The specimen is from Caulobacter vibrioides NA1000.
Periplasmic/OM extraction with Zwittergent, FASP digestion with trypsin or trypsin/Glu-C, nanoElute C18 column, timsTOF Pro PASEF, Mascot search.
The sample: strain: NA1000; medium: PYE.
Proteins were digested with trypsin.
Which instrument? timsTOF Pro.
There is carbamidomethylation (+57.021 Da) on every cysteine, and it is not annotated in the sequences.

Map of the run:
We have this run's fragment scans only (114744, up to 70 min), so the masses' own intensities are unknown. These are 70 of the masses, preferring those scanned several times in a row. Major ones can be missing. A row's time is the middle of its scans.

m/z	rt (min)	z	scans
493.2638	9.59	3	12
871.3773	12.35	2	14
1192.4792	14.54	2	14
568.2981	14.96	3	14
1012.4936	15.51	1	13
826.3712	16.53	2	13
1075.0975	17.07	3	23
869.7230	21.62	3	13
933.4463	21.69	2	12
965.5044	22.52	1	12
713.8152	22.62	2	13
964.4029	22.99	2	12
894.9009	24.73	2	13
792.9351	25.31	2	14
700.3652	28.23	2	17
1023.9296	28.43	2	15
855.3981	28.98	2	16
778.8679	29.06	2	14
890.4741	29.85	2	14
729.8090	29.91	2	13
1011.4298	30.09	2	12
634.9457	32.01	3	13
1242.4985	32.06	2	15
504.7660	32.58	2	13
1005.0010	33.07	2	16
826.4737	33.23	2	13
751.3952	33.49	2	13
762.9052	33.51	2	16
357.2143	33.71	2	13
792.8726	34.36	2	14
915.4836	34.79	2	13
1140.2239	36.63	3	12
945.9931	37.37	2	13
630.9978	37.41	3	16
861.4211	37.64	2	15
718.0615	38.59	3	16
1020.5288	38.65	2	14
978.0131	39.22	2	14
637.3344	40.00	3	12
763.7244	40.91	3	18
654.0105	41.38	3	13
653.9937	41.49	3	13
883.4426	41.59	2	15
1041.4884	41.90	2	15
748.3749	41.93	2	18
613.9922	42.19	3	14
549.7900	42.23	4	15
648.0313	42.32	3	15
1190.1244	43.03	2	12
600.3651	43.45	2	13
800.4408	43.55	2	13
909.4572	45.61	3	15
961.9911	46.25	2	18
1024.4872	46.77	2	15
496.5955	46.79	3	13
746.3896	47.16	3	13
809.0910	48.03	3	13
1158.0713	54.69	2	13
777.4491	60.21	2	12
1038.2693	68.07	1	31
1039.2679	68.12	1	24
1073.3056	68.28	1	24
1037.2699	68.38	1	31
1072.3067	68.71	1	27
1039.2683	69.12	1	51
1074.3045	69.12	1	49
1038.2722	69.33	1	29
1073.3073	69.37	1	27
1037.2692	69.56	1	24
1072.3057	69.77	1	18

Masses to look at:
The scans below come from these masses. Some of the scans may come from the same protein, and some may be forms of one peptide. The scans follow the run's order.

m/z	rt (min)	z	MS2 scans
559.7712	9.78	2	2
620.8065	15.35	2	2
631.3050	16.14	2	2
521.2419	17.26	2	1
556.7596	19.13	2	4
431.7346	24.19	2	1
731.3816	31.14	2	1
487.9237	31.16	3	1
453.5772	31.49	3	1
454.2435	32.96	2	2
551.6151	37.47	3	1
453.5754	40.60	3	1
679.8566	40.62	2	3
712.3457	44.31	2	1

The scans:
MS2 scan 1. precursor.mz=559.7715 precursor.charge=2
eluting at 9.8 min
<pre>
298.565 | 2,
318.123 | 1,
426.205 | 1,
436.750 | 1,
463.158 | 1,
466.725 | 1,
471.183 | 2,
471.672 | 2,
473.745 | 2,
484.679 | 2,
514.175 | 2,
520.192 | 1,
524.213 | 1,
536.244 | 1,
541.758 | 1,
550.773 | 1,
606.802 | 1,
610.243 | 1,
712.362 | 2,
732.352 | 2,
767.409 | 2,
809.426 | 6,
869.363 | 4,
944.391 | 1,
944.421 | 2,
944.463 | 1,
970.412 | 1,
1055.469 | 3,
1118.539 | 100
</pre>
Top hit: SCSQLRPDR - 0.90
Fragment annotation:
<pre>
298.565 | 2 <n/a>,
318.123 | 1 <n/a>,
426.205 | 1 <n/a>,
436.750 | 1 <n/a>,
463.158 | 1 <b4>,
466.725 | 1 <n/a>,
471.183 | 2 <n/a>,
471.672 | 2 <n/a>,
473.745 | 2 <n/a>,
484.679 | 2 <n/a>,
514.175 | 2 <n/a>,
520.192 | 1 <n/a>,
524.213 | 1 <n/a>,
536.244 | 1 <n/a>,
541.758 | 1 <n/a>,
550.773 | 1 <precursor-H2O++>,
606.802 | 1 <n/a>,
610.243 | 1 <n/a>,
712.362 | 2 <n/a>,
732.352 | 2 <b6>,
767.409 | 2 <y6-NH3>,
809.426 | 6 <n/a>,
869.363 | 4 <n/a>,
944.391 | 1 <n/a>,
944.421 | 2 <b8>,
944.463 | 1 <n/a>,
970.412 | 1 <n/a>,
1055.469 | 3 <n/a>,
1118.539 | 100 <precursor>
</pre>

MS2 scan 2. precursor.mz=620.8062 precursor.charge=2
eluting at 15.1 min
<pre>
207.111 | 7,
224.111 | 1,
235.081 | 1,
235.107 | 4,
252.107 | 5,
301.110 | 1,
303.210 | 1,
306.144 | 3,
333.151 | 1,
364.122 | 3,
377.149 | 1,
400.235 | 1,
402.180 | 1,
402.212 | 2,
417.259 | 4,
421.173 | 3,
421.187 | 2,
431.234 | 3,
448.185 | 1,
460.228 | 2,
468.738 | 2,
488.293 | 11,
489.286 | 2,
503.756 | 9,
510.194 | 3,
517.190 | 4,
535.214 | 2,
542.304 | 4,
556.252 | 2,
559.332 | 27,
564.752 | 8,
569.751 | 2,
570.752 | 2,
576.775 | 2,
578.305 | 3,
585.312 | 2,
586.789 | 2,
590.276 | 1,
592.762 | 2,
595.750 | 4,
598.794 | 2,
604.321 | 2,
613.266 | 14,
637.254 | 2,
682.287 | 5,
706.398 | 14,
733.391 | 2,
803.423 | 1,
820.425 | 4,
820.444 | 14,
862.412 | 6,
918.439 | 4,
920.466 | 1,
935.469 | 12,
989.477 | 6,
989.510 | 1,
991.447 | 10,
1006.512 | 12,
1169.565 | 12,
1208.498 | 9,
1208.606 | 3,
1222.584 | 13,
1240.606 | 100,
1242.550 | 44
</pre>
Top hit: AYADNFAANRK - 0.99
Fragment annotation:
<pre>
207.111 | 7 <a2>,
224.111 | 1 <n/a>,
235.081 | 1 <n/a>,
235.107 | 4 <b2>,
252.107 | 5 <n/a>,
301.110 | 1 <n/a>,
303.210 | 1 <y2>,
306.144 | 3 <b3>,
333.151 | 1 <n/a>,
364.122 | 3 <n/a>,
377.149 | 1 <n/a>,
400.235 | 1 <y3-NH3>,
402.180 | 1 <n/a>,
402.212 | 2 <y7-NH3++>,
417.259 | 4 <y3>,
421.173 | 3 <b4>,
421.187 | 2 <n/a>,
431.234 | 3 <n/a>,
448.185 | 1 <internal ADNF>,
460.228 | 2 <n/a>,
468.738 | 2 <n/a>,
488.293 | 11 <y4>,
489.286 | 2 <n/a>,
503.756 | 9 <y9++>,
510.194 | 3 <n/a>,
517.190 | 4 <n/a>,
535.214 | 2 <b5>,
542.304 | 4 <y5-NH3>,
556.252 | 2 <n/a>,
559.332 | 27 <y5>,
564.752 | 8 <n/a>,
569.751 | 2 <n/a>,
570.752 | 2 <n/a>,
576.775 | 2 <y10-NH3++>,
578.305 | 3 <n/a>,
585.312 | 2 <n/a>,
586.789 | 2 <n/a>,
590.276 | 1 <n/a>,
592.762 | 2 <n/a>,
595.750 | 4 <n/a>,
598.794 | 2 <n/a>,
604.321 | 2 <n/a>,
613.266 | 14 <n/a>,
637.254 | 2 <n/a>,
682.287 | 5 <b6>,
706.398 | 14 <y6>,
733.391 | 2 <n/a>,
803.423 | 1 <y7-NH3>,
820.425 | 4 <n/a>,
820.444 | 14 <y7>,
862.412 | 6 <n/a>,
918.439 | 4 <y8-NH3>,
920.466 | 1 <n/a>,
935.469 | 12 <y8>,
989.477 | 6 <y9-NH3>,
989.510 | 1 <n/a>,
991.447 | 10 <n/a>,
1006.512 | 12 <y9>,
1169.565 | 12 <y10>,
1208.498 | 9 <n/a>,
1208.606 | 3 <n/a>,
1222.584 | 13 <n/a>,
1240.606 | 100 <precursor>,
1242.550 | 44 <n/a>
</pre>
Probable second peptide in the scan: NHEEEMNALR, charge 2, m/z 621.78; its peaks: b2 252.107, b4 510.194, y5 604.321, y7 862.412, y8 991.447

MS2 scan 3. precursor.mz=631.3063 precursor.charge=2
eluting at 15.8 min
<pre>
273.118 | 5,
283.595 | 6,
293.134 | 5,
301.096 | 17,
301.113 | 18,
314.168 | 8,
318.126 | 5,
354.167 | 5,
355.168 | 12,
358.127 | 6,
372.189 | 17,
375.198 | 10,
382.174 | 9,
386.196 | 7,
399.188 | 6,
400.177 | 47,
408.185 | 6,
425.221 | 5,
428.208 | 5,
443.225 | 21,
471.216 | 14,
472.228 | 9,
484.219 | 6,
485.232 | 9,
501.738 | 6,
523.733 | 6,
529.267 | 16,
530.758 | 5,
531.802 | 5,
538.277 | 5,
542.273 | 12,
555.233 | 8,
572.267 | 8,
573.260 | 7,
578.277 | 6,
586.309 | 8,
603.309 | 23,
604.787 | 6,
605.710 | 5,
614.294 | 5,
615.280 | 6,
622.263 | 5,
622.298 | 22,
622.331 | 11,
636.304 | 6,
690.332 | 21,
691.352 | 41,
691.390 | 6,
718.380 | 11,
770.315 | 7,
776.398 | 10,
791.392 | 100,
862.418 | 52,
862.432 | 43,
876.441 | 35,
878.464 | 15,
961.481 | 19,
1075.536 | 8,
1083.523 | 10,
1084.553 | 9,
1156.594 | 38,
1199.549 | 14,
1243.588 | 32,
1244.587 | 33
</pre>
Top hit: GENVATSEVAER - 0.99
Fragment annotation:
<pre>
273.118 | 5 <a3>,
283.595 | 6 <n/a>,
293.134 | 5 <n/a>,
301.096 | 17 <n/a>,
301.113 | 18 <b3>,
314.168 | 8 <n/a>,
318.126 | 5 <internal TSE>,
354.167 | 5 <n/a>,
355.168 | 12 <n/a>,
358.127 | 6 <n/a>,
372.189 | 17 <a4>,
375.198 | 10 <y3>,
382.174 | 9 <b4-H2O>,
386.196 | 7 <n/a>,
399.188 | 6 <n/a>,
400.177 | 47 <b4>,
408.185 | 6 <n/a>,
425.221 | 5 <n/a>,
428.208 | 5 <n/a>,
443.225 | 21 <a5>,
471.216 | 14 <b5>,
472.228 | 9 <n/a>,
484.219 | 6 <n/a>,
485.232 | 9 <n/a>,
501.738 | 6 <n/a>,
523.733 | 6 <n/a>,
529.267 | 16 <y10-H2O++>,
530.758 | 5 <n/a>,
531.802 | 5 <n/a>,
538.277 | 5 <y10++>,
542.273 | 12 <n/a>,
555.233 | 8 <b6-NH3>,
572.267 | 8 <b6>,
573.260 | 7 <n/a>,
578.277 | 6 <n/a>,
586.309 | 8 <n/a>,
603.309 | 23 <y5>,
604.787 | 6 <n/a>,
605.710 | 5 <n/a>,
614.294 | 5 <n/a>,
615.280 | 6 <n/a>,
622.263 | 5 <n/a>,
622.298 | 22 <precursor-H2O++>,
622.331 | 11 <n/a>,
636.304 | 6 <n/a>,
690.332 | 21 <y6>,
691.352 | 41 <n/a>,
691.390 | 6 <n/a>,
718.380 | 11 <n/a>,
770.315 | 7 <n/a>,
776.398 | 10 <n/a>,
791.392 | 100 <y7>,
862.418 | 52 <n/a>,
862.432 | 43 <y8>,
876.441 | 35 <n/a>,
878.464 | 15 <n/a>,
961.481 | 19 <y9>,
1075.536 | 8 <y10>,
1083.523 | 10 <n/a>,
1084.553 | 9 <n/a>,
1156.594 | 38 <n/a>,
1199.549 | 14 <n/a>,
1243.588 | 32 <n/a>,
1244.587 | 33 <n/a>
</pre>

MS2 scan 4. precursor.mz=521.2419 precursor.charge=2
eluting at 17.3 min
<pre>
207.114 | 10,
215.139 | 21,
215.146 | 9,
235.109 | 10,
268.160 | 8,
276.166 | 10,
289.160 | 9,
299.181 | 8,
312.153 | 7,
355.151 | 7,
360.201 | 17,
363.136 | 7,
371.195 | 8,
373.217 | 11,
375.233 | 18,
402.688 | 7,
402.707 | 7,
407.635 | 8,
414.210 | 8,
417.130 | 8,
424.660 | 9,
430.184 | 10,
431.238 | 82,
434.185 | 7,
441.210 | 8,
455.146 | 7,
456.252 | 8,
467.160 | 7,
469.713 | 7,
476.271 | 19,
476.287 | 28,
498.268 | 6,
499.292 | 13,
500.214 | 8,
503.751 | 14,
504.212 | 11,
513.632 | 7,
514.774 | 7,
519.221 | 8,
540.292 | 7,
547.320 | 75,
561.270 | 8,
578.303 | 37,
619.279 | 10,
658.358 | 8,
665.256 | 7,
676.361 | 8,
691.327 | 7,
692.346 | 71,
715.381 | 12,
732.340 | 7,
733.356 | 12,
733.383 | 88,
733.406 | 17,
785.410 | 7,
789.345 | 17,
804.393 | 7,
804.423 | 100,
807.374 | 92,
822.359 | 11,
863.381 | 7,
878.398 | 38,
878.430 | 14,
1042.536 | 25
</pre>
Relative to scan 2, this peptide measures about 199.13 Da lighter. Shifted by that mass: that scan's y4 to 289.160 (y2 here), y5 to 360.201 (y3 here), y9 to 807.374 (y7 here).
Top hit: YADNFAANR - 0.99
Fragment annotation:
<pre>
207.114 | 10 <a2>,
215.139 | 21 <n/a>,
215.146 | 9 <n/a>,
235.109 | 10 <b2>,
268.160 | 8 <n/a>,
276.166 | 10 <n/a>,
289.160 | 9 <y2>,
299.181 | 8 <n/a>,
312.153 | 7 <n/a>,
355.151 | 7 <n/a>,
360.201 | 17 <y3>,
363.136 | 7 <n/a>,
371.195 | 8 <n/a>,
373.217 | 11 <n/a>,
375.233 | 18 <n/a>,
402.688 | 7 <n/a>,
402.707 | 7 <n/a>,
407.635 | 8 <n/a>,
414.210 | 8 <y4-NH3>,
417.130 | 8 <n/a>,
424.660 | 9 <n/a>,
430.184 | 10 <n/a>,
431.238 | 82 <y4>,
434.185 | 7 <n/a>,
441.210 | 8 <n/a>,
455.146 | 7 <n/a>,
456.252 | 8 <n/a>,
467.160 | 7 <n/a>,
469.713 | 7 <n/a>,
476.271 | 19 <n/a>,
476.287 | 28 <n/a>,
498.268 | 6 <n/a>,
499.292 | 13 <n/a>,
500.214 | 8 <n/a>,
503.751 | 14 <n/a>,
504.212 | 11 <n/a>,
513.632 | 7 <n/a>,
514.774 | 7 <n/a>,
519.221 | 8 <n/a>,
540.292 | 7 <n/a>,
547.320 | 75 <n/a>,
561.270 | 8 <y5-NH3>,
578.303 | 37 <y5>,
619.279 | 10 <n/a>,
658.358 | 8 <n/a>,
665.256 | 7 <b6-NH3>,
676.361 | 8 <n/a>,
691.327 | 7 <n/a>,
692.346 | 71 <y6>,
715.381 | 12 <n/a>,
732.340 | 7 <n/a>,
733.356 | 12 <n/a>,
733.383 | 88 <n/a>,
733.406 | 17 <n/a>,
785.410 | 7 <n/a>,
789.345 | 17 <n/a>,
804.393 | 7 <n/a>,
804.423 | 100 <n/a>,
807.374 | 92 <y7>,
822.359 | 11 <n/a>,
863.381 | 7 <n/a>,
878.398 | 38 <y8>,
878.430 | 14 <n/a>,
1042.536 | 25 <n/a>
</pre>

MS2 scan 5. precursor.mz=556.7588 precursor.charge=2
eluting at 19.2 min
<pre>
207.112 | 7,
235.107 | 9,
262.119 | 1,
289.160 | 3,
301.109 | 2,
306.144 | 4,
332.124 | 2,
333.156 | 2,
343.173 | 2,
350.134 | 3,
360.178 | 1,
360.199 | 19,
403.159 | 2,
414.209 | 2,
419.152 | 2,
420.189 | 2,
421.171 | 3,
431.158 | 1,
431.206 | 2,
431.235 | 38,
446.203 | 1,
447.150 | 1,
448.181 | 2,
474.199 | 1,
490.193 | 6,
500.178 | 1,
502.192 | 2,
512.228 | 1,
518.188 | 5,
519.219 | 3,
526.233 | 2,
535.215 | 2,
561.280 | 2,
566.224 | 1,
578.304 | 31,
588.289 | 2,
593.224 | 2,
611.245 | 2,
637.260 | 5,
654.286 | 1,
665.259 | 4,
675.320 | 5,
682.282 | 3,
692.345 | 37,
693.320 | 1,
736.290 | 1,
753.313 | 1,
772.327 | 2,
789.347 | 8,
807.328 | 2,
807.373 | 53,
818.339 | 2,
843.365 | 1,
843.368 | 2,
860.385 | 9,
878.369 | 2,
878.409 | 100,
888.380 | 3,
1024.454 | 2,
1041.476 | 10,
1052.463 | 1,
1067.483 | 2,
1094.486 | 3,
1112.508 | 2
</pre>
Relative to scan 4, the neutral mass is about 71.03 Da heavier. Recurring here: that scan's y2, y3, y4, y5, y6, y7 and y8. Moved by the same mass: that scan's b2 to 306.144 (b3 here).
Top hit: AYADNFAANR - 0.99
Fragment annotation:
<pre>
207.112 | 7 <a2>,
235.107 | 9 <b2>,
262.119 | 1 <internal NF>,
289.160 | 3 <y2>,
301.109 | 2 <n/a>,
306.144 | 4 <b3>,
332.124 | 2 <n/a>,
333.156 | 2 <internal NFA>,
343.173 | 2 <y3-NH3>,
350.134 | 3 <internal YAD>,
360.178 | 1 <n/a>,
360.199 | 19 <y3>,
403.159 | 2 <b4-H2O>,
414.209 | 2 <y4-NH3>,
419.152 | 2 <n/a>,
420.189 | 2 <n/a>,
421.171 | 3 <b4>,
431.158 | 1 <n/a>,
431.206 | 2 <n/a>,
431.235 | 38 <y4>,
446.203 | 1 <n/a>,
447.150 | 1 <n/a>,
448.181 | 2 <internal ADNF>,
474.199 | 1 <n/a>,
490.193 | 6 <n/a>,
500.178 | 1 <n/a>,
502.192 | 2 <n/a>,
512.228 | 1 <n/a>,
518.188 | 5 <b5-NH3>,
519.219 | 3 <n/a>,
526.233 | 2 <n/a>,
535.215 | 2 <b5>,
561.280 | 2 <y5-NH3>,
566.224 | 1 <n/a>,
578.304 | 31 <y5>,
588.289 | 2 <n/a>,
593.224 | 2 <n/a>,
611.245 | 2 <n/a>,
637.260 | 5 <n/a>,
654.286 | 1 <a6>,
665.259 | 4 <b6-NH3>,
675.320 | 5 <y6-NH3>,
682.282 | 3 <b6>,
692.345 | 37 <y6>,
693.320 | 1 <n/a>,
736.290 | 1 <b7-NH3>,
753.313 | 1 <b7>,
772.327 | 2 <n/a>,
789.347 | 8 <n/a>,
807.328 | 2 <b8-NH3>,
807.373 | 53 <y7>,
818.339 | 2 <n/a>,
843.365 | 1 <n/a>,
843.368 | 2 <n/a>,
860.385 | 9 <n/a>,
878.369 | 2 <n/a>,
878.409 | 100 <y8>,
888.380 | 3 <n/a>,
1024.454 | 2 <y9-NH3>,
1041.476 | 10 <y9>,
1052.463 | 1 <n/a>,
1067.483 | 2 <n/a>,
1094.486 | 3 <n/a>,
1112.508 | 2 <precursor>
</pre>

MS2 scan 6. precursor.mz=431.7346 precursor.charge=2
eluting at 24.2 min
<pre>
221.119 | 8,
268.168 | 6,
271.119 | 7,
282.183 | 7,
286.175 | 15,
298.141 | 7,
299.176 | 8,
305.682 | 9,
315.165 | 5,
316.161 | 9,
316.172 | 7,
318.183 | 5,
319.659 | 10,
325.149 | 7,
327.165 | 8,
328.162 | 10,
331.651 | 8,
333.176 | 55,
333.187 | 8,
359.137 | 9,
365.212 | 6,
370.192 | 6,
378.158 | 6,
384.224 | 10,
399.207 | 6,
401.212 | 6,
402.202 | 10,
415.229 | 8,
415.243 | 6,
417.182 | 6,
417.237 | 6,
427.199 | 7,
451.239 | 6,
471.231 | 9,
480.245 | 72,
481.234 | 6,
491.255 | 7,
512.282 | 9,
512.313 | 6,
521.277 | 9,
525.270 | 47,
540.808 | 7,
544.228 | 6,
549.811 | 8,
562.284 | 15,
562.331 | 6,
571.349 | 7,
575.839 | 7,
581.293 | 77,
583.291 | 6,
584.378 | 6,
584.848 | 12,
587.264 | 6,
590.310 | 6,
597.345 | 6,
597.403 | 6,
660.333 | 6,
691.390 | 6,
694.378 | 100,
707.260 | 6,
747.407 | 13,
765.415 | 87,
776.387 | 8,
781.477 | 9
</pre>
Top hit: PAITFEGK - 0.99
Fragment annotation:
<pre>
221.119 | 8 <n/a>,
268.168 | 6 <internal AIT-H2O>,
271.119 | 7 <n/a>,
282.183 | 7 <b3>,
286.175 | 15 <internal AIT>,
298.141 | 7 <n/a>,
299.176 | 8 <n/a>,
305.682 | 9 <n/a>,
315.165 | 5 <y3-H2O>,
316.161 | 9 <n/a>,
316.172 | 7 <n/a>,
318.183 | 5 <n/a>,
319.659 | 10 <n/a>,
325.149 | 7 <n/a>,
327.165 | 8 <n/a>,
328.162 | 10 <n/a>,
331.651 | 8 <n/a>,
333.176 | 55 <y3>,
333.187 | 8 <n/a>,
359.137 | 9 <n/a>,
365.212 | 6 <n/a>,
370.192 | 6 <n/a>,
378.158 | 6 <n/a>,
384.224 | 10 <n/a>,
399.207 | 6 <n/a>,
401.212 | 6 <n/a>,
402.202 | 10 <n/a>,
415.229 | 8 <n/a>,
415.243 | 6 <n/a>,
417.182 | 6 <n/a>,
417.237 | 6 <n/a>,
427.199 | 7 <n/a>,
451.239 | 6 <n/a>,
471.231 | 9 <n/a>,
480.245 | 72 <y4>,
481.234 | 6 <n/a>,
491.255 | 7 <n/a>,
512.282 | 9 <b5-H2O>,
512.313 | 6 <n/a>,
521.277 | 9 <n/a>,
525.270 | 47 <n/a>,
540.808 | 7 <n/a>,
544.228 | 6 <n/a>,
549.811 | 8 <n/a>,
562.284 | 15 <n/a>,
562.331 | 6 <n/a>,
571.349 | 7 <n/a>,
575.839 | 7 <n/a>,
581.293 | 77 <y5>,
583.291 | 6 <n/a>,
584.378 | 6 <n/a>,
584.848 | 12 <n/a>,
587.264 | 6 <n/a>,
590.310 | 6 <n/a>,
597.345 | 6 <n/a>,
597.403 | 6 <n/a>,
660.333 | 6 <n/a>,
691.390 | 6 <n/a>,
694.378 | 100 <y6>,
707.260 | 6 <n/a>,
747.407 | 13 <y7-H2O>,
765.415 | 87 <y7>,
776.387 | 8 <n/a>,
781.477 | 9 <n/a>
</pre>

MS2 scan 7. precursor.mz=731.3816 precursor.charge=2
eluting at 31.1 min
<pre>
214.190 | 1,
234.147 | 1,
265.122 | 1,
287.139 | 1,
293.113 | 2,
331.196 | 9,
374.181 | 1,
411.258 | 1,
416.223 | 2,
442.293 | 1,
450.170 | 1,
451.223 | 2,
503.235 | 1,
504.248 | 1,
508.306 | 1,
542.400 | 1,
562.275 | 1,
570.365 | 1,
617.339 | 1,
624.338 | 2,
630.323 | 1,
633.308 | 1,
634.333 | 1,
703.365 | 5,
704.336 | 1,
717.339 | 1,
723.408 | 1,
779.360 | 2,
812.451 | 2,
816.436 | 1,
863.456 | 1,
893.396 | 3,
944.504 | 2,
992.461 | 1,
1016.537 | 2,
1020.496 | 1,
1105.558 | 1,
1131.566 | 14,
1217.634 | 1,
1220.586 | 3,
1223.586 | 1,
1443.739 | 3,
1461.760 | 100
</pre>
Top hit: KIDLVNEGFDPSK - 0.99
Fragment annotation:
<pre>
214.190 | 1 <a2>,
234.147 | 1 <y2>,
265.122 | 1 <n/a>,
287.139 | 1 <n/a>,
293.113 | 2 <n/a>,
331.196 | 9 <y3>,
374.181 | 1 <n/a>,
411.258 | 1 <n/a>,
416.223 | 2 <n/a>,
442.293 | 1 <n/a>,
450.170 | 1 <n/a>,
451.223 | 2 <n/a>,
503.235 | 1 <n/a>,
504.248 | 1 <n/a>,
508.306 | 1 <n/a>,
542.400 | 1 <n/a>,
562.275 | 1 <n/a>,
570.365 | 1 <n/a>,
617.339 | 1 <n/a>,
624.338 | 2 <n/a>,
630.323 | 1 <n/a>,
633.308 | 1 <n/a>,
634.333 | 1 <n/a>,
703.365 | 5 <n/a>,
704.336 | 1 <n/a>,
717.339 | 1 <n/a>,
723.408 | 1 <n/a>,
779.360 | 2 <y7>,
812.451 | 2 <b7>,
816.436 | 1 <n/a>,
863.456 | 1 <n/a>,
893.396 | 3 <y8>,
944.504 | 2 <n/a>,
992.461 | 1 <y9>,
1016.537 | 2 <b9>,
1020.496 | 1 <n/a>,
1105.558 | 1 <y10>,
1131.566 | 14 <b10>,
1217.634 | 1 <n/a>,
1220.586 | 3 <y11>,
1223.586 | 1 <n/a>,
1443.739 | 3 <n/a>,
1461.760 | 100 <precursor>
</pre>

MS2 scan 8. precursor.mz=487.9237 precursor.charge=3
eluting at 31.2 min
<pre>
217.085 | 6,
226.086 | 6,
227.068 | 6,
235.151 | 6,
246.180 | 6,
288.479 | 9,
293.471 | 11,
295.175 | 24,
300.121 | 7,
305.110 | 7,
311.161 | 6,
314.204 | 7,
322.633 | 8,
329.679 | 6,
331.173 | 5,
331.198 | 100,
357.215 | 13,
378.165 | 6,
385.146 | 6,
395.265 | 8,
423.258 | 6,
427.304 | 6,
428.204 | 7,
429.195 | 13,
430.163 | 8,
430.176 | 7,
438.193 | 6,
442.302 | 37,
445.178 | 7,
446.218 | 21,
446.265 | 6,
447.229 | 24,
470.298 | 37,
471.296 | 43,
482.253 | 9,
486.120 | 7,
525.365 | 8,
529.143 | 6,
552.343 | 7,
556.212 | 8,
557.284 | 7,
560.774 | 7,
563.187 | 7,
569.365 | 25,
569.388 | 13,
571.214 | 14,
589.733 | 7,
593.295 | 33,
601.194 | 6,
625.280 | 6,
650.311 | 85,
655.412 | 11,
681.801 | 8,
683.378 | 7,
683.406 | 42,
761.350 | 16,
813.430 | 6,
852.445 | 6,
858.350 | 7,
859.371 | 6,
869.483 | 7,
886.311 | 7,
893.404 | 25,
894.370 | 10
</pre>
Top hit: KIDLVNEGFDPSK - 0.99
Fragment annotation:
<pre>
217.085 | 6 <n/a>,
226.086 | 6 <n/a>,
227.068 | 6 <n/a>,
235.151 | 6 <n/a>,
246.180 | 6 <n/a>,
288.479 | 9 <n/a>,
293.471 | 11 <n/a>,
295.175 | 24 <n/a>,
300.121 | 7 <internal DPS>,
305.110 | 7 <n/a>,
311.161 | 6 <n/a>,
314.204 | 7 <n/a>,
322.633 | 8 <n/a>,
329.679 | 6 <n/a>,
331.173 | 5 <n/a>,
331.198 | 100 <y3>,
357.215 | 13 <b3>,
378.165 | 6 <n/a>,
385.146 | 6 <n/a>,
395.265 | 8 <n/a>,
423.258 | 6 <n/a>,
427.304 | 6 <n/a>,
428.204 | 7 <n/a>,
429.195 | 13 <y4-NH3>,
430.163 | 8 <n/a>,
430.176 | 7 <n/a>,
438.193 | 6 <y8-H2O++>,
442.302 | 37 <a4>,
445.178 | 7 <n/a>,
446.218 | 21 <y4>,
446.265 | 6 <n/a>,
447.229 | 24 <n/a>,
470.298 | 37 <b4>,
471.296 | 43 <n/a>,
482.253 | 9 <precursor-NH3+++>,
486.120 | 7 <n/a>,
525.365 | 8 <n/a>,
529.143 | 6 <n/a>,
552.343 | 7 <b5-NH3>,
556.212 | 8 <n/a>,
557.284 | 7 <b10-H2O++>,
560.774 | 7 <n/a>,
563.187 | 7 <n/a>,
569.365 | 25 <b5>,
569.388 | 13 <n/a>,
571.214 | 14 <n/a>,
589.733 | 7 <n/a>,
593.295 | 33 <y5>,
601.194 | 6 <n/a>,
625.280 | 6 <n/a>,
650.311 | 85 <y6>,
655.412 | 11 <a6>,
681.801 | 8 <n/a>,
683.378 | 7 <n/a>,
683.406 | 42 <b6>,
761.350 | 16 <y7-H2O>,
813.430 | 6 <n/a>,
852.445 | 6 <b8-NH3>,
858.350 | 7 <n/a>,
859.371 | 6 <n/a>,
869.483 | 7 <b8>,
886.311 | 7 <n/a>,
893.404 | 25 <y8>,
894.370 | 10 <n/a>
</pre>

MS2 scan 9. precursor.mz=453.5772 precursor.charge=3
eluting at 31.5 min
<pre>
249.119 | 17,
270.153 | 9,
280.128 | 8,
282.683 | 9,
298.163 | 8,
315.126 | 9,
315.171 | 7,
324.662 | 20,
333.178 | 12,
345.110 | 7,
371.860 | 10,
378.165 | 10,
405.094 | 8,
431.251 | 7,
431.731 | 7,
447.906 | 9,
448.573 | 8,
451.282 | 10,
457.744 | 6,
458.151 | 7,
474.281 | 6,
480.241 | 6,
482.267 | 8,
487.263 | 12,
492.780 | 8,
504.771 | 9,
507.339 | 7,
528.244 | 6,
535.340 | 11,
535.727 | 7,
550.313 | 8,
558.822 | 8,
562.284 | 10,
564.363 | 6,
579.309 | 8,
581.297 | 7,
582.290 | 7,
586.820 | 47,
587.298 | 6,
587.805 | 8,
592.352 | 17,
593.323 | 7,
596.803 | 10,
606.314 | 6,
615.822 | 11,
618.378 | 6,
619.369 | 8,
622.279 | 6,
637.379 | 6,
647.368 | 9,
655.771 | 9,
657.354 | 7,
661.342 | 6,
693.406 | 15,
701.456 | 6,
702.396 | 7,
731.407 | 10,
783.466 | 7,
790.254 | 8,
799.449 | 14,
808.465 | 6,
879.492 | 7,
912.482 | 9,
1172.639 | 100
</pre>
Compared with scan 6, the neutral mass is about 496.26 Da heavier. The peaks in common include that scan's y3, y4 and y5.
Top hit: WGPRPAITFEGK - 0.90
Fragment annotation:
<pre>
249.119 | 17 <n/a>,
270.153 | 9 <n/a>,
280.128 | 8 <n/a>,
282.683 | 9 <n/a>,
298.163 | 8 <n/a>,
315.126 | 9 <n/a>,
315.171 | 7 <y3-H2O>,
324.662 | 20 <b6-NH3++>,
333.178 | 12 <y3>,
345.110 | 7 <n/a>,
371.860 | 10 <n/a>,
378.165 | 10 <internal TFE>,
405.094 | 8 <n/a>,
431.251 | 7 <n/a>,
431.731 | 7 <y8++>,
447.906 | 9 <precursor-NH3+++>,
448.573 | 8 <n/a>,
451.282 | 10 <n/a>,
457.744 | 6 <n/a>,
458.151 | 7 <n/a>,
474.281 | 6 <n/a>,
480.241 | 6 <y4>,
482.267 | 8 <n/a>,
487.263 | 12 <n/a>,
492.780 | 8 <n/a>,
504.771 | 9 <b9-H2O++>,
507.339 | 7 <n/a>,
528.244 | 6 <n/a>,
535.340 | 11 <n/a>,
535.727 | 7 <n/a>,
550.313 | 8 <n/a>,
558.822 | 8 <n/a>,
562.284 | 10 <n/a>,
564.363 | 6 <n/a>,
579.309 | 8 <n/a>,
581.297 | 7 <y5>,
582.290 | 7 <n/a>,
586.820 | 47 <y11++>,
587.298 | 6 <n/a>,
587.805 | 8 <n/a>,
592.352 | 17 <n/a>,
593.323 | 7 <n/a>,
596.803 | 10 <n/a>,
606.314 | 6 <n/a>,
615.822 | 11 <n/a>,
618.378 | 6 <n/a>,
619.369 | 8 <n/a>,
622.279 | 6 <n/a>,
637.379 | 6 <n/a>,
647.368 | 9 <n/a>,
655.771 | 9 <n/a>,
657.354 | 7 <n/a>,
661.342 | 6 <n/a>,
693.406 | 15 <n/a>,
701.456 | 6 <n/a>,
702.396 | 7 <n/a>,
731.407 | 10 <n/a>,
783.466 | 7 <n/a>,
790.254 | 8 <n/a>,
799.449 | 14 <n/a>,
808.465 | 6 <n/a>,
879.492 | 7 <b8>,
912.482 | 9 <n/a>,
1172.639 | 100 <y11>
</pre>

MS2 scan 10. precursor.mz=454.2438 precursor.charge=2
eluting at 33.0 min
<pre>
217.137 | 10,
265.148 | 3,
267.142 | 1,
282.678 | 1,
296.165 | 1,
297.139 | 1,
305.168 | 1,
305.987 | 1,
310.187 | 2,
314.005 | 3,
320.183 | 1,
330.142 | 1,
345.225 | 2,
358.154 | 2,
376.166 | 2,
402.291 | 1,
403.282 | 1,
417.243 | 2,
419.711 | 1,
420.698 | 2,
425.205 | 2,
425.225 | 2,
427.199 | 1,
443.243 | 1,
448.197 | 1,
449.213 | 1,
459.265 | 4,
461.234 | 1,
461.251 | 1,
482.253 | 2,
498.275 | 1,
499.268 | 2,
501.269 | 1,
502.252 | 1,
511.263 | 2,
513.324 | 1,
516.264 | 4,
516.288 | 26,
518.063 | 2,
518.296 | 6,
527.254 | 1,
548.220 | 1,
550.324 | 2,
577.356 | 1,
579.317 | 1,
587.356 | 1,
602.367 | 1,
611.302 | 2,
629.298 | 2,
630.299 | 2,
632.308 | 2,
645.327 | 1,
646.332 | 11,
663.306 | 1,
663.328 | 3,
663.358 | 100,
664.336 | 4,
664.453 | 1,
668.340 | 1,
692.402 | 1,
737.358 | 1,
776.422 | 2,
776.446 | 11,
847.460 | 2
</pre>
Top hit: MIFGNGLR - 0.99
Fragment annotation:
<pre>
217.137 | 10 <a2>,
265.148 | 3 <n/a>,
267.142 | 1 <n/a>,
282.678 | 1 <n/a>,
296.165 | 1 <n/a>,
297.139 | 1 <n/a>,
305.168 | 1 <n/a>,
305.987 | 1 <n/a>,
310.187 | 2 <n/a>,
314.005 | 3 <n/a>,
320.183 | 1 <n/a>,
330.142 | 1 <n/a>,
345.225 | 2 <y3>,
358.154 | 2 <n/a>,
376.166 | 2 <n/a>,
402.291 | 1 <n/a>,
403.282 | 1 <n/a>,
417.243 | 2 <n/a>,
419.711 | 1 <n/a>,
420.698 | 2 <n/a>,
425.205 | 2 <n/a>,
425.225 | 2 <n/a>,
427.199 | 1 <n/a>,
443.243 | 1 <n/a>,
448.197 | 1 <n/a>,
449.213 | 1 <b4>,
459.265 | 4 <y4>,
461.234 | 1 <n/a>,
461.251 | 1 <n/a>,
482.253 | 2 <n/a>,
498.275 | 1 <n/a>,
499.268 | 2 <y5-NH3>,
501.269 | 1 <n/a>,
502.252 | 1 <n/a>,
511.263 | 2 <n/a>,
513.324 | 1 <n/a>,
516.264 | 4 <n/a>,
516.288 | 26 <y5>,
518.063 | 2 <n/a>,
518.296 | 6 <n/a>,
527.254 | 1 <n/a>,
548.220 | 1 <n/a>,
550.324 | 2 <n/a>,
577.356 | 1 <n/a>,
579.317 | 1 <n/a>,
587.356 | 1 <n/a>,
602.367 | 1 <n/a>,
611.302 | 2 <n/a>,
629.298 | 2 <n/a>,
630.299 | 2 <n/a>,
632.308 | 2 <n/a>,
645.327 | 1 <n/a>,
646.332 | 11 <y6-NH3>,
663.306 | 1 <n/a>,
663.328 | 3 <n/a>,
663.358 | 100 <y6>,
664.336 | 4 <n/a>,
664.453 | 1 <n/a>,
668.340 | 1 <n/a>,
692.402 | 1 <n/a>,
737.358 | 1 <n/a>,
776.422 | 2 <n/a>,
776.446 | 11 <y7>,
847.460 | 2 <n/a>
</pre>

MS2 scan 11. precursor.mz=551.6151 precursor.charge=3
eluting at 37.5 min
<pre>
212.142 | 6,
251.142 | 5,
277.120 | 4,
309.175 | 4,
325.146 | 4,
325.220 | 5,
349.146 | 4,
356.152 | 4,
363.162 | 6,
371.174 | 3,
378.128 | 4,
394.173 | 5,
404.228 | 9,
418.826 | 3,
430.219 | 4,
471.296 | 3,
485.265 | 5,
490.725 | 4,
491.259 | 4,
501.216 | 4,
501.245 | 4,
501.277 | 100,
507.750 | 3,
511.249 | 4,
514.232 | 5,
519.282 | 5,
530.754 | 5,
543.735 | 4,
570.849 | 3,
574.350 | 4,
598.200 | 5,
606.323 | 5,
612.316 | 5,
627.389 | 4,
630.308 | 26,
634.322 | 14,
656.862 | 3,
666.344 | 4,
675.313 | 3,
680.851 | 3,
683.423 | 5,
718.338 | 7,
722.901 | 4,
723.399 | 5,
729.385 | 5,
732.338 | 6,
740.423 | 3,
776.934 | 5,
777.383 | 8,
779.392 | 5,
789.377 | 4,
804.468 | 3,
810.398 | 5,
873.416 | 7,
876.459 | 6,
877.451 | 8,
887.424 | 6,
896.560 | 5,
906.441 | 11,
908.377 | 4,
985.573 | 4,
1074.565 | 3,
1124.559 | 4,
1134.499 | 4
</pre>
Top hit: TKDW[Trp->Kynurenin]VLEFEPASAR - 0.35
Fragment annotation:
<pre>
212.142 | 6 <b2-H2O>,
251.142 | 5 <y5++>,
277.120 | 4 <internal EF>,
309.175 | 4 <n/a>,
325.146 | 4 <n/a>,
325.220 | 5 <n/a>,
349.146 | 4 <n/a>,
356.152 | 4 <n/a>,
363.162 | 6 <n/a>,
371.174 | 3 <n/a>,
378.128 | 4 <n/a>,
394.173 | 5 <n/a>,
404.228 | 9 <y4>,
418.826 | 3 <n/a>,
430.219 | 4 <b7-NH3++>,
471.296 | 3 <n/a>,
485.265 | 5 <n/a>,
490.725 | 4 <n/a>,
491.259 | 4 <n/a>,
501.216 | 4 <n/a>,
501.245 | 4 <n/a>,
501.277 | 100 <y5>,
507.750 | 3 <n/a>,
511.249 | 4 <n/a>,
514.232 | 5 <n/a>,
519.282 | 5 <n/a>,
530.754 | 5 <n/a>,
543.735 | 4 <n/a>,
570.849 | 3 <n/a>,
574.350 | 4 <n/a>,
598.200 | 5 <n/a>,
606.323 | 5 <a5>,
612.316 | 5 <y6-H2O>,
627.389 | 4 <n/a>,
630.308 | 26 <y6>,
634.322 | 14 <b5>,
656.862 | 3 <n/a>,
666.344 | 4 <n/a>,
675.313 | 3 <n/a>,
680.851 | 3 <n/a>,
683.423 | 5 <n/a>,
718.338 | 7 <n/a>,
722.901 | 4 <n/a>,
723.399 | 5 <n/a>,
729.385 | 5 <b6-H2O>,
732.338 | 6 <n/a>,
740.423 | 3 <n/a>,
776.934 | 5 <n/a>,
777.383 | 8 <y7>,
779.392 | 5 <n/a>,
789.377 | 4 <n/a>,
804.468 | 3 <n/a>,
810.398 | 5 <n/a>,
873.416 | 7 <n/a>,
876.459 | 6 <b7>,
877.451 | 8 <n/a>,
887.424 | 6 <n/a>,
896.560 | 5 <n/a>,
906.441 | 11 <y8>,
908.377 | 4 <n/a>,
985.573 | 4 <n/a>,
1074.565 | 3 <n/a>,
1124.559 | 4 <n/a>,
1134.499 | 4 <n/a>
</pre>

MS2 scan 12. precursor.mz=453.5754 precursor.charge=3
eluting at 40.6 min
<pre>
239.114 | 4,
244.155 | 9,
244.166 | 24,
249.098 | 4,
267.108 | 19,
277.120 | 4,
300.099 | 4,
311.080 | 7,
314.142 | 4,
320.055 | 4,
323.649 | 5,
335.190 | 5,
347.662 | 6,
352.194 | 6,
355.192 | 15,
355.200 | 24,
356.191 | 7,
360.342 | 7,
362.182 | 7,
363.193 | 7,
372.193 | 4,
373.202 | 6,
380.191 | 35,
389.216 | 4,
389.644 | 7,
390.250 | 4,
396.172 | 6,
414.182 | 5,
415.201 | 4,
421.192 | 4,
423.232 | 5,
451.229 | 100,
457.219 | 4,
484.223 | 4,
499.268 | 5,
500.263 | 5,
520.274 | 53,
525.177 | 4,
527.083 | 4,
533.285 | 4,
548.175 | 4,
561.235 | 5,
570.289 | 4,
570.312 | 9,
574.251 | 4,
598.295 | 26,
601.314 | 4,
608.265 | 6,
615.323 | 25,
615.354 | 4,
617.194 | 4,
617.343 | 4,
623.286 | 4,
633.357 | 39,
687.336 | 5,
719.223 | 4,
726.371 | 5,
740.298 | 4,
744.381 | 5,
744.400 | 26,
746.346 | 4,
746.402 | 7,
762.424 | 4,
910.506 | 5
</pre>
Top hit: HEIAFQLFEPK - 0.99
Fragment annotation:
<pre>
239.114 | 4 <a2>,
244.155 | 9 <n/a>,
244.166 | 24 <y2>,
249.098 | 4 <b2-H2O>,
267.108 | 19 <b2>,
277.120 | 4 <n/a>,
300.099 | 4 <n/a>,
311.080 | 7 <n/a>,
314.142 | 4 <n/a>,
320.055 | 4 <n/a>,
323.649 | 5 <n/a>,
335.190 | 5 <n/a>,
347.662 | 6 <n/a>,
352.194 | 6 <a3>,
355.192 | 15 <n/a>,
355.200 | 24 <y3-H2O>,
356.191 | 7 <n/a>,
360.342 | 7 <n/a>,
362.182 | 7 <b3-H2O>,
363.193 | 7 <n/a>,
372.193 | 4 <n/a>,
373.202 | 6 <y3>,
380.191 | 35 <b3>,
389.216 | 4 <internal FQL>,
389.644 | 7 <n/a>,
390.250 | 4 <n/a>,
396.172 | 6 <n/a>,
414.182 | 5 <n/a>,
415.201 | 4 <n/a>,
421.192 | 4 <n/a>,
423.232 | 5 <a4>,
451.229 | 100 <b4>,
457.219 | 4 <n/a>,
484.223 | 4 <n/a>,
499.268 | 5 <n/a>,
500.263 | 5 <n/a>,
520.274 | 53 <y4>,
525.177 | 4 <n/a>,
527.083 | 4 <n/a>,
533.285 | 4 <n/a>,
548.175 | 4 <n/a>,
561.235 | 5 <n/a>,
570.289 | 4 <n/a>,
570.312 | 9 <n/a>,
574.251 | 4 <n/a>,
598.295 | 26 <b5>,
601.314 | 4 <n/a>,
608.265 | 6 <n/a>,
615.323 | 25 <n/a>,
615.354 | 4 <y5-H2O>,
617.194 | 4 <n/a>,
617.343 | 4 <n/a>,
623.286 | 4 <n/a>,
633.357 | 39 <y5>,
687.336 | 5 <n/a>,
719.223 | 4 <n/a>,
726.371 | 5 <n/a>,
740.298 | 4 <n/a>,
744.381 | 5 <n/a>,
744.400 | 26 <n/a>,
746.346 | 4 <n/a>,
746.402 | 7 <n/a>,
762.424 | 4 <n/a>,
910.506 | 5 <n/a>
</pre>

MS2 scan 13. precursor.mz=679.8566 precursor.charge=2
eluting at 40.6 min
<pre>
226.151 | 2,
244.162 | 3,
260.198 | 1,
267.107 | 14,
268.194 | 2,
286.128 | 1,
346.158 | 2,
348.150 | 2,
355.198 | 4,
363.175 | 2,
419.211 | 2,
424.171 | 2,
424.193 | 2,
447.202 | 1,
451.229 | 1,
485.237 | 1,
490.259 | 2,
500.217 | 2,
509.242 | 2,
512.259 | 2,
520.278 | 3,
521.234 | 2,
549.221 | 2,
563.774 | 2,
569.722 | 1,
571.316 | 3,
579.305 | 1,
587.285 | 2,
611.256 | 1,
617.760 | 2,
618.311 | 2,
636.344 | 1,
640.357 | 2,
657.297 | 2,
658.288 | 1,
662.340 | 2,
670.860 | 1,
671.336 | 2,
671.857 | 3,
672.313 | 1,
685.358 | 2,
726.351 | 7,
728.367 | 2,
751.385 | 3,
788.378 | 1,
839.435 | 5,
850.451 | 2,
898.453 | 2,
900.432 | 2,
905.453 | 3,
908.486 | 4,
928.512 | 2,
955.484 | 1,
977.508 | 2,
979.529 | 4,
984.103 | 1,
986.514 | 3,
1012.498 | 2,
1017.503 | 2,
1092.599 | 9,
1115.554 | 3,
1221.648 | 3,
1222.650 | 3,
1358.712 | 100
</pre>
Same neutral mass as scan 12, in a different charge state and at about the same time. Shared peaks include that scan's b2, b4, y2 and y4.
Top hit: HEIAFQLFEPK - 0.99
Fragment annotation:
<pre>
226.151 | 2 <n/a>,
244.162 | 3 <y2>,
260.198 | 1 <n/a>,
267.107 | 14 <b2>,
268.194 | 2 <n/a>,
286.128 | 1 <n/a>,
346.158 | 2 <n/a>,
348.150 | 2 <n/a>,
355.198 | 4 <y3-H2O>,
363.175 | 2 <n/a>,
419.211 | 2 <n/a>,
424.171 | 2 <n/a>,
424.193 | 2 <n/a>,
447.202 | 1 <n/a>,
451.229 | 1 <b4>,
485.237 | 1 <b8-NH3++>,
490.259 | 2 <y8++>,
500.217 | 2 <n/a>,
509.242 | 2 <n/a>,
512.259 | 2 <n/a>,
520.278 | 3 <y4>,
521.234 | 2 <n/a>,
549.221 | 2 <n/a>,
563.774 | 2 <n/a>,
569.722 | 1 <n/a>,
571.316 | 3 <n/a>,
579.305 | 1 <n/a>,
587.285 | 2 <n/a>,
611.256 | 1 <n/a>,
617.760 | 2 <n/a>,
618.311 | 2 <n/a>,
636.344 | 1 <n/a>,
640.357 | 2 <n/a>,
657.297 | 2 <n/a>,
658.288 | 1 <n/a>,
662.340 | 2 <n/a>,
670.860 | 1 <precursor-H2O++>,
671.336 | 2 <precursor-NH3++>,
671.857 | 3 <n/a>,
672.313 | 1 <n/a>,
685.358 | 2 <n/a>,
726.351 | 7 <b6>,
728.367 | 2 <n/a>,
751.385 | 3 <n/a>,
788.378 | 1 <n/a>,
839.435 | 5 <b7>,
850.451 | 2 <n/a>,
898.453 | 2 <n/a>,
900.432 | 2 <n/a>,
905.453 | 3 <n/a>,
908.486 | 4 <y7>,
928.512 | 2 <n/a>,
955.484 | 1 <n/a>,
977.508 | 2 <n/a>,
979.529 | 4 <y8>,
984.103 | 1 <n/a>,
986.514 | 3 <b8>,
1012.498 | 2 <n/a>,
1017.503 | 2 <n/a>,
1092.599 | 9 <y9>,
1115.554 | 3 <b9>,
1221.648 | 3 <y10>,
1222.650 | 3 <y10 isotope>,
1358.712 | 100 <precursor>
</pre>

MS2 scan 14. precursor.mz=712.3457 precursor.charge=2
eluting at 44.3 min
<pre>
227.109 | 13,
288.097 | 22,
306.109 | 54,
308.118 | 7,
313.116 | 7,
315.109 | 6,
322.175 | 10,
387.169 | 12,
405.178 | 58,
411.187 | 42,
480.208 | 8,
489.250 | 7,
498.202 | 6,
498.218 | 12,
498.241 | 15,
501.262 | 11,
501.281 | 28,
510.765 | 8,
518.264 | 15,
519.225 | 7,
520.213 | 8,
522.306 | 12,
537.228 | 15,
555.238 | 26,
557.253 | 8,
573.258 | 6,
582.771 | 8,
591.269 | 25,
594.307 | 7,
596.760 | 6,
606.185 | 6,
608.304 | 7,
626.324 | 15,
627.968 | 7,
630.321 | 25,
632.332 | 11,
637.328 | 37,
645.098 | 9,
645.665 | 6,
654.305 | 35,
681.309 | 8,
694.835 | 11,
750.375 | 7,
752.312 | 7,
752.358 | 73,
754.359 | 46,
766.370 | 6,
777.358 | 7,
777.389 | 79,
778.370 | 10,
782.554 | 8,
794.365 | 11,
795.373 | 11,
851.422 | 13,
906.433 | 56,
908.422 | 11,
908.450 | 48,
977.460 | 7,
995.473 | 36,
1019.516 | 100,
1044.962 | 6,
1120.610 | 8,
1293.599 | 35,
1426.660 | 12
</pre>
Top hit: DW[Trp->Kynurenin]VLEFEPASAR - 0.90
Fragment annotation:
<pre>
227.109 | 13 <n/a>,
288.097 | 22 <b2-H2O>,
306.109 | 54 <b2>,
308.118 | 7 <n/a>,
313.116 | 7 <n/a>,
315.109 | 6 <n/a>,
322.175 | 10 <n/a>,
387.169 | 12 <b3-H2O>,
405.178 | 58 <b3>,
411.187 | 42 <n/a>,
480.208 | 8 <n/a>,
489.250 | 7 <n/a>,
498.202 | 6 <n/a>,
498.218 | 12 <n/a>,
498.241 | 15 <n/a>,
501.262 | 11 <y9-H2O++>,
501.281 | 28 <y5>,
510.765 | 8 <n/a>,
518.264 | 15 <b4>,
519.225 | 7 <n/a>,
520.213 | 8 <n/a>,
522.306 | 12 <n/a>,
537.228 | 15 <n/a>,
555.238 | 26 <n/a>,
557.253 | 8 <n/a>,
573.258 | 6 <n/a>,
582.771 | 8 <n/a>,
591.269 | 25 <n/a>,
594.307 | 7 <n/a>,
596.760 | 6 <n/a>,
606.185 | 6 <n/a>,
608.304 | 7 <n/a>,
626.324 | 15 <n/a>,
627.968 | 7 <n/a>,
630.321 | 25 <y6>,
632.332 | 11 <n/a>,
637.328 | 37 <n/a>,
645.098 | 9 <n/a>,
645.665 | 6 <n/a>,
654.305 | 35 <n/a>,
681.309 | 8 <n/a>,
694.835 | 11 <n/a>,
750.375 | 7 <n/a>,
752.312 | 7 <n/a>,
752.358 | 73 <n/a>,
754.359 | 46 <n/a>,
766.370 | 6 <n/a>,
777.358 | 7 <n/a>,
777.389 | 79 <y7>,
778.370 | 10 <n/a>,
782.554 | 8 <n/a>,
794.365 | 11 <b6>,
795.373 | 11 <b6 isotope>,
851.422 | 13 <n/a>,
906.433 | 56 <y8>,
908.422 | 11 <n/a>,
908.450 | 48 <n/a>,
977.460 | 7 <n/a>,
995.473 | 36 <n/a>,
1019.516 | 100 <y9>,
1044.962 | 6 <n/a>,
1120.610 | 8 <n/a>,
1293.599 | 35 <n/a>,
1426.660 | 12 <n/a>
</pre>

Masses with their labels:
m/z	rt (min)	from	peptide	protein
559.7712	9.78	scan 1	SCSQLRPDR	Very-long-chain acyl-CoA synthetase (A0A0H3CAI6)
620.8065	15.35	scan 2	AYADNFAANRK	Electron transport complex I subunit, NADH-ubiquinone oxidoreductase (A0A0H3C847)
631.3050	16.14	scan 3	GENVATSEVAER	Very-long-chain acyl-CoA synthetase (A0A0H3CAI6)
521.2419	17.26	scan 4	YADNFAANR	Electron transport complex I subunit, NADH-ubiquinone oxidoreductase (A0A0H3C847)
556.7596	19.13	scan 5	AYADNFAANR	Electron transport complex I subunit, NADH-ubiquinone oxidoreductase (A0A0H3C847)
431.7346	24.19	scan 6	PAITFEGK	Very-long-chain acyl-CoA synthetase (A0A0H3CAI6)
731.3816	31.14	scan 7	KIDLVNEGFDPSK	Very-long-chain acyl-CoA synthetase (A0A0H3CAI6)
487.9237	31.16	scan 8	KIDLVNEGFDPSK	Very-long-chain acyl-CoA synthetase (A0A0H3CAI6)
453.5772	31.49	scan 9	WGPRPAITFEGK	Very-long-chain acyl-CoA synthetase (A0A0H3CAI6)
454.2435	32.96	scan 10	MIFGNGLR	Very-long-chain acyl-CoA synthetase (A0A0H3CAI6)
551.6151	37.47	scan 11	TKDW[Trp->Kynurenin]VLEFEPASAR (only a guess)	Electron transport complex I subunit, NADH-ubiquinone oxidoreductase (A0A0H3C847), if the peptide is right
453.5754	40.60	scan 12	HEIAFQLFEPK	Electron transport complex I subunit, NADH-ubiquinone oxidoreductase (A0A0H3C847)
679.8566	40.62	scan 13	HEIAFQLFEPK	Electron transport complex I subunit, NADH-ubiquinone oxidoreductase (A0A0H3C847)
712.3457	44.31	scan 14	DW[Trp->Kynurenin]VLEFEPASAR	Electron transport complex I subunit, NADH-ubiquinone oxidoreductase (A0A0H3C847)

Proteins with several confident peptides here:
- Scans 1, 3, 6, 7, 8, 9 and 10: 6 peptides of Very-long-chain acyl-CoA synthetase (CCNA_02384, A0A0H3CAI6). These scans cover residues 46-57, 176-184, 313-320, 468-479 and 552-564 of its 596 residues.
- Scans 2, 4, 5, 12, 13 and 14: 5 peptides of Electron transport complex I subunit, NADH-ubiquinone oxidoreductase (CCNA_01453, A0A0H3C847). These scans cover residues 22-33, 68-78 and 86-96 of its 101 residues. Scan 11 may belong here too.